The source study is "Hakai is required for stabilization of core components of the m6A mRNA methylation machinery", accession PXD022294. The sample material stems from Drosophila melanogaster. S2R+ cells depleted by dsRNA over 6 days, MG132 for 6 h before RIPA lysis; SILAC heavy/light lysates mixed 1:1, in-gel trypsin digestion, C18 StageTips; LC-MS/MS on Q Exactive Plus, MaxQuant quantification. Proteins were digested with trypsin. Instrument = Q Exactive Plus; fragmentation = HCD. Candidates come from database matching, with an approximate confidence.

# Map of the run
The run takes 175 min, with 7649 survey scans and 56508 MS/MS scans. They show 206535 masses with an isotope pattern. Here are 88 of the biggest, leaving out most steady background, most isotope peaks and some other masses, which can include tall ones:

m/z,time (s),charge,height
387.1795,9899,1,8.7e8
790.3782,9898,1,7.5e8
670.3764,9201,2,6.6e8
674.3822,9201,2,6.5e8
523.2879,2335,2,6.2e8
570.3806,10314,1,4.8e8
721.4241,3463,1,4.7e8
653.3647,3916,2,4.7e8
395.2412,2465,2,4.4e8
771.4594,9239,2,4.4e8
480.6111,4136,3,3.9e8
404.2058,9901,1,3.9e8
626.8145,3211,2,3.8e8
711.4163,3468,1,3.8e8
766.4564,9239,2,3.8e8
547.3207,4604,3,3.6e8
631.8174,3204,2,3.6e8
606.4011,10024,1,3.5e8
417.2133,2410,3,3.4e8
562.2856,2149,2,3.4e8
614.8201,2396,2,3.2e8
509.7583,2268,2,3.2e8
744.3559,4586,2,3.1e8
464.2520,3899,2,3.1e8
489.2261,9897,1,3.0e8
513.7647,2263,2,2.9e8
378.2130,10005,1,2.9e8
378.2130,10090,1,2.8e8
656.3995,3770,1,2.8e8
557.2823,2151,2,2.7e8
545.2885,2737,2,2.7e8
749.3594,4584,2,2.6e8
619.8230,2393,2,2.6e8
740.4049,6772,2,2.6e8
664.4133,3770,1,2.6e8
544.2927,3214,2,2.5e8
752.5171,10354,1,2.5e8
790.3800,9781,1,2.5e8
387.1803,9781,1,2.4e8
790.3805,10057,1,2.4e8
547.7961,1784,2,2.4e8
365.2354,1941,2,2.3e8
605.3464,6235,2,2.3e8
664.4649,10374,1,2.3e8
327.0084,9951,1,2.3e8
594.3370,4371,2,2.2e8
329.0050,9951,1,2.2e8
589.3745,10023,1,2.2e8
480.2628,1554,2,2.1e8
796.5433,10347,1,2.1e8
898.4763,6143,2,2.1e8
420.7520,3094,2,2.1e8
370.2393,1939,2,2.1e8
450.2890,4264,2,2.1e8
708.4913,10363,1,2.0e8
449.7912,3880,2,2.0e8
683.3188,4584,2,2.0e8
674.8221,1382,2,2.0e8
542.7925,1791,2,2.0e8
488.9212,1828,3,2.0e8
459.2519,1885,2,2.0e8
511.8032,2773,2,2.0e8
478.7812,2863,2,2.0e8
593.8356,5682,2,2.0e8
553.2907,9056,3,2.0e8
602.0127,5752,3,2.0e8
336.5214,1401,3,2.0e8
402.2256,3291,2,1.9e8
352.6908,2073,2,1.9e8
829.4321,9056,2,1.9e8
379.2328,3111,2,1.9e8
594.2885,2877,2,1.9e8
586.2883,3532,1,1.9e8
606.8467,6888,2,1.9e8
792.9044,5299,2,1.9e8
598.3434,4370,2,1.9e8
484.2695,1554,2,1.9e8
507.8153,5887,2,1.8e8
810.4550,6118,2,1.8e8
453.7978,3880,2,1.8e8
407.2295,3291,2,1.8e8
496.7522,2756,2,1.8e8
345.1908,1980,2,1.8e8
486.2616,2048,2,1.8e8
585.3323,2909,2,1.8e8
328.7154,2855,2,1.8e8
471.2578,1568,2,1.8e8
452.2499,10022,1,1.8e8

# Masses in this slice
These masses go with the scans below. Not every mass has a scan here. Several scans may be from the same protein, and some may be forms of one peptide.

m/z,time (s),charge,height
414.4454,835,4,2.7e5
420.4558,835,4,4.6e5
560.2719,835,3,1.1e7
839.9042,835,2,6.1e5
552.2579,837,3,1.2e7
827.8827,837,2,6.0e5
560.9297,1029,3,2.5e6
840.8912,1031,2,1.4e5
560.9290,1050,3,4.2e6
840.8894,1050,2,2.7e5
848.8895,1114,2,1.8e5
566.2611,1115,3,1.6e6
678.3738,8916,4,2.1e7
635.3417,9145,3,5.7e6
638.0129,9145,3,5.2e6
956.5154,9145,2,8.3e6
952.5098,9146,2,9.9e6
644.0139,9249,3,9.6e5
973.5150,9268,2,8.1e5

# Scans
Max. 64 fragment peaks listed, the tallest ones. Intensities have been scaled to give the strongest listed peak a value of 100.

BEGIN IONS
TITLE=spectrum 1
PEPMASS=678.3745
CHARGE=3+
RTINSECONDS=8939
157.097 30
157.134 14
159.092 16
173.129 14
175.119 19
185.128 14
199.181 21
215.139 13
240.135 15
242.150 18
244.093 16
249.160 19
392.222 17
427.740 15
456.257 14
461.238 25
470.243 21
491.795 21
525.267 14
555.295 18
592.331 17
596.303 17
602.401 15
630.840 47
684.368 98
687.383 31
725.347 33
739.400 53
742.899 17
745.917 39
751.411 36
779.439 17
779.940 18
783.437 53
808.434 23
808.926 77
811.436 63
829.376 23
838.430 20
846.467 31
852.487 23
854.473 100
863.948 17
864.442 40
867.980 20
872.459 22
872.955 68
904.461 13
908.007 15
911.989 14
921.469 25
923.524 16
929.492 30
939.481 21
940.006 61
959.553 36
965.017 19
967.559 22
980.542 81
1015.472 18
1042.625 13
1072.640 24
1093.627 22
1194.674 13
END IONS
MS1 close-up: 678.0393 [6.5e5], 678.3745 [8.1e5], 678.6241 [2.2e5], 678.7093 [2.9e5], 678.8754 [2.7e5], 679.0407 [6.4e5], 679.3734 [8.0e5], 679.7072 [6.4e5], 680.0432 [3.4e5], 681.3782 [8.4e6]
Peaks accounted for: 592.331 y5; 739.400 y6; 852.487 y7; 923.524 y8; 980.542 y9; 1093.627 y10; 1194.674 y11; 525.267 b5; 596.303 b6; 725.347 b7; 838.430 b8; 939.481 b9; 745.917 y14-NH3^2+; 921.469 b9-H2O; 242.150 internal LGA
Peptide: PADQLAELTLGAIFTSEKK via the M+1 peak
Confidence in the match: 0.99
From: Asparagine--tRNA ligase, cytoplasmic (AsnRS, Q9V434)

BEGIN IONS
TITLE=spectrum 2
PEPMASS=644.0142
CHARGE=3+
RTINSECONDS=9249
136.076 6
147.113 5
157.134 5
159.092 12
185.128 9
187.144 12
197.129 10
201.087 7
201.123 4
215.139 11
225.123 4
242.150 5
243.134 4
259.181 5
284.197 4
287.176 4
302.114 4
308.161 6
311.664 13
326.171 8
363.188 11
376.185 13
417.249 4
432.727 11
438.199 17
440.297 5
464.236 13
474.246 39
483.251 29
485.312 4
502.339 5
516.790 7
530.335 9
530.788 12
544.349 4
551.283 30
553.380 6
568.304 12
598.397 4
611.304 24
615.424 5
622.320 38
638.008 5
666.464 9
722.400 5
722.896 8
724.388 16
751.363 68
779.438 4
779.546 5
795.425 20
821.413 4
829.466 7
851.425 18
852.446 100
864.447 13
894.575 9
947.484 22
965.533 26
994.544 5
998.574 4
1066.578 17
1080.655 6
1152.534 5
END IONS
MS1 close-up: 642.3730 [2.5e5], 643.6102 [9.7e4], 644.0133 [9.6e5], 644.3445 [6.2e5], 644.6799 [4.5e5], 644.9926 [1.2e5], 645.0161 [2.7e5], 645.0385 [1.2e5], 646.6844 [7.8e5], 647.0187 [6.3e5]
Peaks accounted for: 147.113 y1; 363.188 y3; 464.236 y4; 611.304 y5; 724.388 y6; 795.425 y7; 852.446 y8; 965.533 y9; 1066.578 y10; 438.199 b4; 551.283 b5; 622.320 b6; 751.363 b7; 864.447 b8; 947.484 b9-H2O; 638.008 prec-H2O^3+; 157.134 internal LA-CO; 185.128 internal LA; 187.144 internal LT-CO; 197.129 internal LT-H2O; 201.087 internal AE; 215.139 internal LT; 225.123 internal EL-H2O; 242.150 internal QL; 243.134 internal EL
Peptide: [Delta:H(2)C(2)]-PADQLAELTLGAIFTSEK
Confidence in the match: 0.75
Alternatives: none of these (prob. 0.25)
From: Asparagine--tRNA ligase, cytoplasmic (AsnRS, Q9V434), if the peptide is right

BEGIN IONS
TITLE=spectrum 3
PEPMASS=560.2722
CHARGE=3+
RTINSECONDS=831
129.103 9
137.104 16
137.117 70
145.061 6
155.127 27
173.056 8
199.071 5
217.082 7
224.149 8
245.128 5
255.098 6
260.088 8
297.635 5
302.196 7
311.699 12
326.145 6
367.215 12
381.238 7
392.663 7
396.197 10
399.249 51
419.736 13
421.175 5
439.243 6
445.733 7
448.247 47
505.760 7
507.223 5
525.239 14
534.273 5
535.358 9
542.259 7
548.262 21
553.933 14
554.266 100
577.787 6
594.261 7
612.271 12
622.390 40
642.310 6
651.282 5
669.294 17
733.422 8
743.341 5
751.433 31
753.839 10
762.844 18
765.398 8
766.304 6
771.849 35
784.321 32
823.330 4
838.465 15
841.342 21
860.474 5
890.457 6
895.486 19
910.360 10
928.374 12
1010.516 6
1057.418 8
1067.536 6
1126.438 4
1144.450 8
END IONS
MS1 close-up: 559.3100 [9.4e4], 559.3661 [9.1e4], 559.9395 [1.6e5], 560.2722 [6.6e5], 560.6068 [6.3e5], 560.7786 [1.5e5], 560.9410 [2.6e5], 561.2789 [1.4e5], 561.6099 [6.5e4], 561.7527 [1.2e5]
Peaks accounted for: 155.127 y1; 302.196 y2; 399.249 y3; 535.358 y4; 622.390 y5; 311.699 y5^2+; 751.433 y6; 838.465 y7; 419.736 y7^2+; 895.486 y8; 448.247 y8^2+; 1010.516 y9; 505.760 y9^2+; 1067.536 y10; 534.273 y10^2+; 577.787 y11^2+; 642.310 y12^2+; 743.341 y14^2+; 771.849 y15^2+; 396.197 b4; 525.239 b5; 612.271 b6; 669.294 b7; 784.321 b8; 392.663 b8^2+; 841.342 b9; 421.175 b9^2+; 928.374 b10; 1057.418 b11; 1144.450 b12; 762.844 b15^2+; 137.117 y1-H2O; 381.238 y3-H2O; 733.422 y6-H2O; 367.215 y6-H2O^2+; 439.243 y8-H2O^2+; 594.261 b6-H2O; 297.635 b6-H2O^2+; 651.282 b7-H2O; 326.145 b7-H2O^2+; 766.304 b8-H2O; 823.330 b9-H2O; 910.360 b10-H2O; 1126.438 b12-H2O; 753.839 b15-H2O^2+; 554.266 prec-H2O^3+; 145.061 internal GS; 173.056 internal GD; 199.071 internal ES-H2O; 217.082 internal ES; 224.149 internal SK[Label:13C(6)15N(2)]; 245.128 internal PF; 260.088 internal GSD
Peptide: K[Label:13C(6)15N(2)]GSDESGDGSESK[Label:13C(6)15N(2)]PFK[Label:13C(6)15N(2)]
Confidence in the match: 0.99
From: Asparagine--tRNA ligase, cytoplasmic (AsnRS, Q9V434)

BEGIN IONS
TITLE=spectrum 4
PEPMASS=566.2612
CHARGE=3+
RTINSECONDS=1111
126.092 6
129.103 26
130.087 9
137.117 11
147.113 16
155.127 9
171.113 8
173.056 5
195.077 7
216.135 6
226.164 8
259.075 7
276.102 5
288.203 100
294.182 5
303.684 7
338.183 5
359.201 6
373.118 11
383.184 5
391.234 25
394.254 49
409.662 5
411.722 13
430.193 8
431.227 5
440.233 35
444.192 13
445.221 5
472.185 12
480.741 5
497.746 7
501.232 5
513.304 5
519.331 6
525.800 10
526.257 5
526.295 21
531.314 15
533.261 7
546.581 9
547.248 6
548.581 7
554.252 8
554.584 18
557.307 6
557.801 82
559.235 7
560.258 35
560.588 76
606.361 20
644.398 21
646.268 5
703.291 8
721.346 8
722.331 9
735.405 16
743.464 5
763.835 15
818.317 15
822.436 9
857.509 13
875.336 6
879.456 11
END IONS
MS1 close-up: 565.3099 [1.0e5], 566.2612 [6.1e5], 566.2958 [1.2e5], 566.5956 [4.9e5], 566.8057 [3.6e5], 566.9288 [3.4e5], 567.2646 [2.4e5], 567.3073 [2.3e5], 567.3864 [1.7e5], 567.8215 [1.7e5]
Peaks accounted for: 147.113 y1; 294.182 y2; 391.234 y3; 519.331 y4; 606.361 y5; 303.684 y5^2+; 735.405 y6; 822.436 y7; 411.722 y7^2+; 879.456 y8; 440.233 y8^2+; 497.746 y9^2+; 526.257 y10^2+; 763.835 y15^2+; 171.113 b1; 430.193 b4; 559.235 b5; 646.268 b6; 703.291 b7; 818.317 b8; 409.662 b8^2+; 875.336 b9; 129.103 y1-H2O; 130.087 y1-NH3; 359.201 y6-H2O^2+; 431.227 y8-H2O^2+; 560.258 prec-H2O^3+; 560.588 prec-NH3^3+; 173.056 internal GD; 216.135 internal SK
Peptide: [Acetyl]-KGSDESGDGSESKPFK
Confidence in the match: 0.90
From: Asparagine--tRNA ligase, cytoplasmic (AsnRS, Q9V434)

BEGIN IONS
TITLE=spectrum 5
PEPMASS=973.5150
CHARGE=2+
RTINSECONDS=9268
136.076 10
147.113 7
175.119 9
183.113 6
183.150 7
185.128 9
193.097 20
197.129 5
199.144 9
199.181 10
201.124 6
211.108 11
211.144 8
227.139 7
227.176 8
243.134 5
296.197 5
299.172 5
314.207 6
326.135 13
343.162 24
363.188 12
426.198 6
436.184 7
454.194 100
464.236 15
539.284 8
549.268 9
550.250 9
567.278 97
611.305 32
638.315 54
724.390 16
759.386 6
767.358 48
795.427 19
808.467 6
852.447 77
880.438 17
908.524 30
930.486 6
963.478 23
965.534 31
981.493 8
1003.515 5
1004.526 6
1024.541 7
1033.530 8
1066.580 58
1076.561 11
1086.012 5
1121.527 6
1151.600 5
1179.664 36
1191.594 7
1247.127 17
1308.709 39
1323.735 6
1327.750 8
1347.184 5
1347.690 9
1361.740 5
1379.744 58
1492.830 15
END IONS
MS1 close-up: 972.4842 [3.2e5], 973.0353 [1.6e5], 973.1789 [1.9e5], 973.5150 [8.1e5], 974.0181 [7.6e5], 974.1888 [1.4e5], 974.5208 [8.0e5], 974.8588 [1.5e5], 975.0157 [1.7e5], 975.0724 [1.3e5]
Peaks accounted for: 147.113 y1; 363.188 y3; 464.236 y4; 611.305 y5; 724.390 y6; 795.427 y7; 852.447 y8; 965.534 y9; 1066.580 y10; 1179.664 y11; 1308.709 y12; 1379.744 y13; 1492.830 y14; 211.108 b2; 326.135 b3; 454.194 b4; 567.278 b5; 638.315 b6; 767.358 b7; 880.438 b8; 981.493 b9; 1151.600 b11; 1361.740 y13-H2O; 193.097 b2-H2O; 436.184 b4-H2O; 549.268 b5-H2O; 550.250 b5-NH3; 963.478 b9-H2O; 1076.561 b10-H2O; 183.113 a2; 426.198 a4; 539.284 a5; 185.128 internal LA; 243.134 internal EL
Peptide: [Acetyl]-PADQLAELTLGAIFTSEK
Confidence in the match: 0.99
From: Asparagine--tRNA ligase, cytoplasmic (AsnRS, Q9V434)

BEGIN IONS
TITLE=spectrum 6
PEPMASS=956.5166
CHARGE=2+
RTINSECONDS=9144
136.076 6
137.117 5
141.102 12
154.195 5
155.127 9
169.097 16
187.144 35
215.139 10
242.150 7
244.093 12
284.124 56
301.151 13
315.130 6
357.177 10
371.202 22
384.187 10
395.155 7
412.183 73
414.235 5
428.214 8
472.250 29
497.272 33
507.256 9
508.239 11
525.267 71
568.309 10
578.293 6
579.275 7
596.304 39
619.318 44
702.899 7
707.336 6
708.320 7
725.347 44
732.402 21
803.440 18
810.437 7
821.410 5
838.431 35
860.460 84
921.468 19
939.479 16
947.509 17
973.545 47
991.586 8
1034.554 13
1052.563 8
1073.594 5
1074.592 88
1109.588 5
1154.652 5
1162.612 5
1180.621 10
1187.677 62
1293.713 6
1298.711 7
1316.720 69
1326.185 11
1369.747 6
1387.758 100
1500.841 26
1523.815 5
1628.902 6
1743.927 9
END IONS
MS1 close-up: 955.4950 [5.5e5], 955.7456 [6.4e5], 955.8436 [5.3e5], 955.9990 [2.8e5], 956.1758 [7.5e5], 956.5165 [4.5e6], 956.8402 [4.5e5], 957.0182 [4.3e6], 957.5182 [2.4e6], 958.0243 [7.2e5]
Peaks accounted for: 155.127 y1; 371.202 y3; 472.250 y4; 619.318 y5; 732.402 y6; 803.440 y7; 860.460 y8; 973.545 y9; 1074.592 y10; 1187.677 y11; 1316.720 y12; 1387.758 y13; 1500.841 y14; 1628.902 y15; 1743.927 y16; 169.097 b2; 284.124 b3; 412.183 b4; 525.267 b5; 596.304 b6; 725.347 b7; 838.431 b8; 939.479 b9; 1052.563 b10; 1109.588 b11; 1180.621 b12; 1293.713 b13; 137.117 y1-H2O; 1298.711 y12-H2O; 1369.747 y13-H2O; 395.155 b4-NH3; 507.256 b5-H2O; 508.239 b5-NH3; 578.293 b6-H2O; 579.275 b6-NH3; 707.336 b7-H2O; 708.320 b7-NH3; 821.410 b8-NH3; 921.468 b9-H2O; 1034.554 b10-H2O; 1162.612 b12-H2O; 1523.815 b15-H2O; 141.102 a2; 384.187 a4; 497.272 a5; 568.309 a6; 810.437 a8; 947.509 prec-H2O^2+; 187.144 internal LT-CO; 215.139 internal LT; 242.150 internal QL; 244.093 internal DQ; 315.130 internal ADQ; 357.177 internal DQL; 428.214 internal ADQL
Peptide: PADQLAELTLGAIFTSEK[Label:13C(6)15N(2)]
Confidence in the match: 0.99
From: Asparagine--tRNA ligase, cytoplasmic (AsnRS, Q9V434)

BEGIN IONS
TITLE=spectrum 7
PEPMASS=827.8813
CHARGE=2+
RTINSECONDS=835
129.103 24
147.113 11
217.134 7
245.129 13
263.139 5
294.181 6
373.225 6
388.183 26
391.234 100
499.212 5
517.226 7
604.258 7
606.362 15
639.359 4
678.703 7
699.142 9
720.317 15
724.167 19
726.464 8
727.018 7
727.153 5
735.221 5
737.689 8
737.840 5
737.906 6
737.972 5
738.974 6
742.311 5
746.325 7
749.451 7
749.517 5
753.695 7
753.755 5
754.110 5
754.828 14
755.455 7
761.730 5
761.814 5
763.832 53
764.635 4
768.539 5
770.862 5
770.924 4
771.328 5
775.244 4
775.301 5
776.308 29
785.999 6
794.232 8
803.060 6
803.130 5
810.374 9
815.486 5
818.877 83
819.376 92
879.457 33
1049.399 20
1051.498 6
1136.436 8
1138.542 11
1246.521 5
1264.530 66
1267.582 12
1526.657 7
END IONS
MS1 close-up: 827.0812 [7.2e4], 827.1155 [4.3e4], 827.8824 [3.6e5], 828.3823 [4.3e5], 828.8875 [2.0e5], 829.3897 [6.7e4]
Relative to scan 4, the neutral mass is about 42.01 Da lighter. The peaks in common include that scan's y1, y2, y3, y5, y8 and y15^2+. Shifted by that mass: scan 4's b4 to 388.183, b5 to 517.226, b6 to 604.258, b8 to 776.308.
Peaks accounted for: 147.113 y1; 294.181 y2; 391.234 y3; 606.362 y5; 879.457 y8; 1051.498 y10; 1138.542 y11; 1267.582 y12; 1526.657 y15; 763.832 y15^2+; 388.183 b4; 517.226 b5; 604.258 b6; 776.308 b8; 1049.399 b11; 1136.436 b12; 1264.530 b13; 754.828 b15^2+; 129.103 y1-H2O; 373.225 y3-H2O; 499.212 b5-H2O; 1246.521 b13-H2O; 818.877 prec-H2O^2+; 819.376 prec-NH3^2+; 217.134 internal PF-CO; 245.129 internal PF
Peptide: KGSDESGDGSESKPFK
Confidence in the match: 0.99
From: Asparagine--tRNA ligase, cytoplasmic (AsnRS, Q9V434)

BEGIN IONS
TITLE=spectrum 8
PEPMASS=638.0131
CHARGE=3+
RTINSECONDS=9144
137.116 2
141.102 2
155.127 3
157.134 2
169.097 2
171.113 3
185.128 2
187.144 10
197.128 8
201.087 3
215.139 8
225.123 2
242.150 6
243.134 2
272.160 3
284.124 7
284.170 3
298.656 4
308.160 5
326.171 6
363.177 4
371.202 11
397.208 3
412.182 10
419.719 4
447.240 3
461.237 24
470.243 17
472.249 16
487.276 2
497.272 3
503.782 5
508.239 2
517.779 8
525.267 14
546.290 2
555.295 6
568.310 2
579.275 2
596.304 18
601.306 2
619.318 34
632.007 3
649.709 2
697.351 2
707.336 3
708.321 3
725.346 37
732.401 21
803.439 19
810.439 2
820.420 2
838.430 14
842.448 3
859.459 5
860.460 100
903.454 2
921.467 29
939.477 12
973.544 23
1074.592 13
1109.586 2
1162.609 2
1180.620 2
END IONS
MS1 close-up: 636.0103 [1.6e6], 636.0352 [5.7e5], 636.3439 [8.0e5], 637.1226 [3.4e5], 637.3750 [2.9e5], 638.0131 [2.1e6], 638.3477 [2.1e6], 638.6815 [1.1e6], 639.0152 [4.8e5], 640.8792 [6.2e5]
The same neutral mass as scan 6, in a different charge state and at about the same time. Shared peaks include that scan's y3, y4, y5, y6, y7, y8, y9 and y10.
Peaks accounted for: 155.127 y1; 284.170 y2; 371.202 y3; 472.249 y4; 619.318 y5; 732.401 y6; 803.439 y7; 860.460 y8; 973.544 y9; 487.276 y9^2+; 1074.592 y10; 169.097 b2; 284.124 b3; 412.182 b4; 525.267 b5; 596.304 b6; 725.346 b7; 838.430 b8; 939.477 b9; 1109.586 b11; 1180.620 b12; 137.116 y1-H2O; 601.306 y5-H2O; 842.448 y8-H2O; 508.239 b5-NH3; 579.275 b6-NH3; 707.336 b7-H2O; 708.321 b7-NH3; 820.420 b8-H2O; 921.467 b9-H2O; 1162.609 b12-H2O; 141.102 a2; 497.272 a5; 568.310 a6; 697.351 a7; 810.439 a8; 632.007 prec-H2O^3+; 157.134 internal LA-CO; 171.113 internal LG; 185.128 internal LA; 187.144 internal LT-CO; 197.128 internal LT-H2O; 201.087 internal AE; 215.139 internal LT; 225.123 internal EL-H2O; 242.150 internal QL; 243.134 internal EL; 272.160 internal TLG
Peptide: PADQLAELTLGAIFTSEK[Label:13C(6)15N(2)]
Confidence in the match: 0.99
From: Asparagine--tRNA ligase, cytoplasmic (AsnRS, Q9V434)

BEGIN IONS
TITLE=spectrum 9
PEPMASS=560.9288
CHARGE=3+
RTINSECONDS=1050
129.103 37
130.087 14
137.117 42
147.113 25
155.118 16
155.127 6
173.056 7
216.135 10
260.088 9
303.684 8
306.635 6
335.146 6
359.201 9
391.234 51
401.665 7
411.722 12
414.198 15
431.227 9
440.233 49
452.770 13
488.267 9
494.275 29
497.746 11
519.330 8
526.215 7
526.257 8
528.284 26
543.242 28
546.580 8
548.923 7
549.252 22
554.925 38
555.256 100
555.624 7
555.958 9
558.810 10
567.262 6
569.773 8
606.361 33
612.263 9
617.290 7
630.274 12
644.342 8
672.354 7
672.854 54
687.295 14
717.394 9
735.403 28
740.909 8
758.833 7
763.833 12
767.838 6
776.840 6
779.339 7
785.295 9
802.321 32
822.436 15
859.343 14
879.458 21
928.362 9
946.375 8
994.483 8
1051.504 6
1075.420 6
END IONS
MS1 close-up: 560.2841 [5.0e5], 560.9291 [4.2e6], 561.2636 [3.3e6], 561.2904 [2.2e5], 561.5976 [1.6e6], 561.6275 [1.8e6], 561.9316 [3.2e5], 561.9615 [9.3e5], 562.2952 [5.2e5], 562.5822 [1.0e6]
Compared with scan 7, this peptide measures about 26.02 Da heavier. Recurring here: that scan's y1, y3, y5, y8, y10 and y15^2+. Shifted by that mass: that scan's b4 to 414.198, b5 to 543.242, b6 to 630.274, b8 to 802.321, b11 to 1075.420.
Peaks accounted for: 147.113 y1; 391.234 y3; 519.330 y4; 606.361 y5; 303.684 y5^2+; 735.403 y6; 822.436 y7; 411.722 y7^2+; 879.458 y8; 440.233 y8^2+; 994.483 y9; 497.746 y9^2+; 1051.504 y10; 526.257 y10^2+; 569.773 y11^2+; 763.833 y15^2+; 155.118 b1; 414.198 b4; 543.242 b5; 630.274 b6; 687.295 b7; 802.321 b8; 401.665 b8^2+; 859.343 b9; 946.375 b10; 1075.420 b11; 767.838 b15^2+; 129.103 y1-H2O; 130.087 y1-NH3; 717.394 y6-H2O; 359.201 y6-H2O^2+; 431.227 y8-H2O^2+; 526.215 b5-NH3; 612.263 b6-H2O; 306.635 b6-H2O^2+; 335.146 b7-H2O^2+; 785.295 b8-NH3; 928.362 b10-H2O; 758.833 b15-H2O^2+; 554.925 prec-H2O^3+; 555.256 prec-NH3^3+; 173.056 internal GD; 216.135 internal SK; 260.088 internal GSD
Peptide: [Delta:H(2)C(2)]-KGSDESGDGSESKPFK
Confidence in the match: 0.90
From: Asparagine--tRNA ligase, cytoplasmic (AsnRS, Q9V434)

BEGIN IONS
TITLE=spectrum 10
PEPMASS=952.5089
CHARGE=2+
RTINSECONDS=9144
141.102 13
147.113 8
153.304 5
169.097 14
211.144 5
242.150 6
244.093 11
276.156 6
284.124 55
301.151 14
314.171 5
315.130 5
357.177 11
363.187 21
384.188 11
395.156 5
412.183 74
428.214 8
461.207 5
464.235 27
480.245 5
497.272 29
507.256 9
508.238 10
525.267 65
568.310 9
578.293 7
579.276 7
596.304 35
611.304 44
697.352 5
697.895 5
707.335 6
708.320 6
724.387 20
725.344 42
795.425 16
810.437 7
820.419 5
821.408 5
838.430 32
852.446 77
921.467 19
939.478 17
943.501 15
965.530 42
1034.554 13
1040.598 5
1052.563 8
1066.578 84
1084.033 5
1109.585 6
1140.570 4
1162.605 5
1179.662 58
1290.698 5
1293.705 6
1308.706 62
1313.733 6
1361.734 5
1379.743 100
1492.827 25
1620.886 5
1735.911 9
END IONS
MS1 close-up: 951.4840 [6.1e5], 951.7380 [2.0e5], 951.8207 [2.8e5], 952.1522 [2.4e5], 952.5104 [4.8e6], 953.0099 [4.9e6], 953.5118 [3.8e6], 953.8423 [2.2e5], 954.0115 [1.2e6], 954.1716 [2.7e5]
Against scan 8, this peptide measures about 8.01 Da lighter. Shared peaks include that scan's b3, b4, b5, b6, b7, b8, b9 and b11. Shifted by that mass: that scan's y1 to 147.113, y2 to 276.156, y3 to 363.187, y4 to 464.235, y5 to 611.304.
Peaks accounted for: 147.113 y1; 276.156 y2; 363.187 y3; 464.235 y4; 611.304 y5; 724.387 y6; 795.425 y7; 852.446 y8; 965.530 y9; 1066.578 y10; 1179.662 y11; 1308.706 y12; 1379.743 y13; 1492.827 y14; 1620.886 y15; 1735.911 y16; 169.097 b2; 284.124 b3; 412.183 b4; 525.267 b5; 596.304 b6; 725.344 b7; 838.430 b8; 939.478 b9; 1052.563 b10; 1109.585 b11; 1293.705 b13; 1290.698 y12-H2O; 1361.734 y13-H2O; 395.156 b4-NH3; 507.256 b5-H2O; 508.238 b5-NH3; 578.293 b6-H2O; 579.276 b6-NH3; 707.335 b7-H2O; 708.320 b7-NH3; 820.419 b8-H2O; 821.408 b8-NH3; 921.467 b9-H2O; 1034.554 b10-H2O; 1162.605 b12-H2O; 141.102 a2; 384.188 a4; 497.272 a5; 568.310 a6; 697.352 a7; 810.437 a8; 943.501 prec-H2O^2+; 242.150 internal QL; 244.093 internal DQ; 314.171 internal LAE; 315.130 internal ADQ; 357.177 internal DQL; 428.214 internal ADQL
Peptide: PADQLAELTLGAIFTSEK
Confidence in the match: 0.99
From: Asparagine--tRNA ligase, cytoplasmic (AsnRS, Q9V434)

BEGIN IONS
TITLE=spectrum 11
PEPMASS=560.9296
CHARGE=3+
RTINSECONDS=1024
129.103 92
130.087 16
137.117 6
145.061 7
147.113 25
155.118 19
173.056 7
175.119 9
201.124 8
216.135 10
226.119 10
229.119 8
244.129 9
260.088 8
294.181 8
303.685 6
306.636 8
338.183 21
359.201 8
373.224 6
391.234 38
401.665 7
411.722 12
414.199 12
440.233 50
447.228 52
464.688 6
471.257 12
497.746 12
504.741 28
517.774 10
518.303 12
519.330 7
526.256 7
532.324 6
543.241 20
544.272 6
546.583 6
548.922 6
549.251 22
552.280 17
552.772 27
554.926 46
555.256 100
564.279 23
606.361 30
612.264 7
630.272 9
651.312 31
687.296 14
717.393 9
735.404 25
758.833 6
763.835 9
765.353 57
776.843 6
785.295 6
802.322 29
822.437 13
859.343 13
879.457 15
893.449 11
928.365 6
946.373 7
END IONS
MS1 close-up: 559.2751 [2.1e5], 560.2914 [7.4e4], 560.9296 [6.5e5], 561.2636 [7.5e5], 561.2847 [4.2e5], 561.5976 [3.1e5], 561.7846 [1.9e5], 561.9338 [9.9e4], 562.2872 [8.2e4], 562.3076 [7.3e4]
Same precursor as scan 9 and at about the same time. Shared peaks include scan 9's y6, y7, y7^2+, y8, y8^2+, y9^2+, y10^2+ and y15^2+.
Peaks accounted for: 147.113 y1; 294.181 y2; 391.234 y3; 519.330 y4; 606.361 y5; 303.685 y5^2+; 735.404 y6; 822.437 y7; 411.722 y7^2+; 879.457 y8; 440.233 y8^2+; 497.746 y9^2+; 526.256 y10^2+; 763.835 y15^2+; 155.118 b1; 414.199 b4; 543.241 b5; 630.272 b6; 687.296 b7; 802.322 b8; 401.665 b8^2+; 859.343 b9; 946.373 b10; 129.103 y1-H2O; 130.087 y1-NH3; 373.224 y3-H2O; 717.393 y6-H2O; 359.201 y6-H2O^2+; 612.264 b6-H2O; 306.636 b6-H2O^2+; 785.295 b8-NH3; 928.365 b10-H2O; 464.688 b10-H2O^2+; 758.833 b15-H2O^2+; 554.926 prec-H2O^3+; 555.256 prec-NH3^3+; 145.061 internal GS; 173.056 internal GD; 216.135 internal SK; 260.088 internal GSD
Peptide: [Delta:H(2)C(2)]-KGSDESGDGSESKPFK
Confidence in the match: 0.85
Alternatives: none of these (prob. 0.15)
From: Asparagine--tRNA ligase, cytoplasmic (AsnRS, Q9V434)

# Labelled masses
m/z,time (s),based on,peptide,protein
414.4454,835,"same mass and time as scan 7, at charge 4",KGSDESGDGSESKPFK,AsnRS
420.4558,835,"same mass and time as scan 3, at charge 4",K[Label:13C(6)15N(2)]GSDESGDGSESK[Label:13C(6)15N(2)]PFK[Label:13C(6)15N(2)],AsnRS
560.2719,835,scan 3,K[Label:13C(6)15N(2)]GSDESGDGSESK[Label:13C(6)15N(2)]PFK[Label:13C(6)15N(2)],AsnRS
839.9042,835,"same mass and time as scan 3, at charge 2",K[Label:13C(6)15N(2)]GSDESGDGSESK[Label:13C(6)15N(2)]PFK[Label:13C(6)15N(2)],AsnRS
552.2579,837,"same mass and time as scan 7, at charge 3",KGSDESGDGSESKPFK,AsnRS
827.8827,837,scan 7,KGSDESGDGSESKPFK,AsnRS
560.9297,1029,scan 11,[Delta:H(2)C(2)]-KGSDESGDGSESKPFK,AsnRS
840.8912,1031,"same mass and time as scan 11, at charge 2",[Delta:H(2)C(2)]-KGSDESGDGSESKPFK,AsnRS
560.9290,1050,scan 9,[Delta:H(2)C(2)]-KGSDESGDGSESKPFK,AsnRS
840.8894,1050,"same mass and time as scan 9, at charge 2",[Delta:H(2)C(2)]-KGSDESGDGSESKPFK,AsnRS
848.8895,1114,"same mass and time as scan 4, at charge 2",[Acetyl]-KGSDESGDGSESKPFK,AsnRS
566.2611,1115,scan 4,[Acetyl]-KGSDESGDGSESKPFK,AsnRS
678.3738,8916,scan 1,PADQLAELTLGAIFTSEKK via the M+1 peak,AsnRS
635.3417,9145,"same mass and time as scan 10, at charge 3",PADQLAELTLGAIFTSEK,AsnRS
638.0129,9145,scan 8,PADQLAELTLGAIFTSEK[Label:13C(6)15N(2)],AsnRS
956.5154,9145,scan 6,PADQLAELTLGAIFTSEK[Label:13C(6)15N(2)],AsnRS
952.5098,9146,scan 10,PADQLAELTLGAIFTSEK,AsnRS
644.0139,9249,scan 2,[Delta:H(2)C(2)]-PADQLAELTLGAIFTSEK (uncertain),"AsnRS, if the peptide is right"
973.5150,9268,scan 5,[Acetyl]-PADQLAELTLGAIFTSEK,AsnRS

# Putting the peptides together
- Scans 1, 3, 4, 5, 6, 7, 8, 9, 10 and 11: 3 peptides of Asparagine--tRNA ligase, cytoplasmic (AsnRS, Q9V434). These scans cover residues 2-35 of its 558 residues. Scan 2 may belong here too.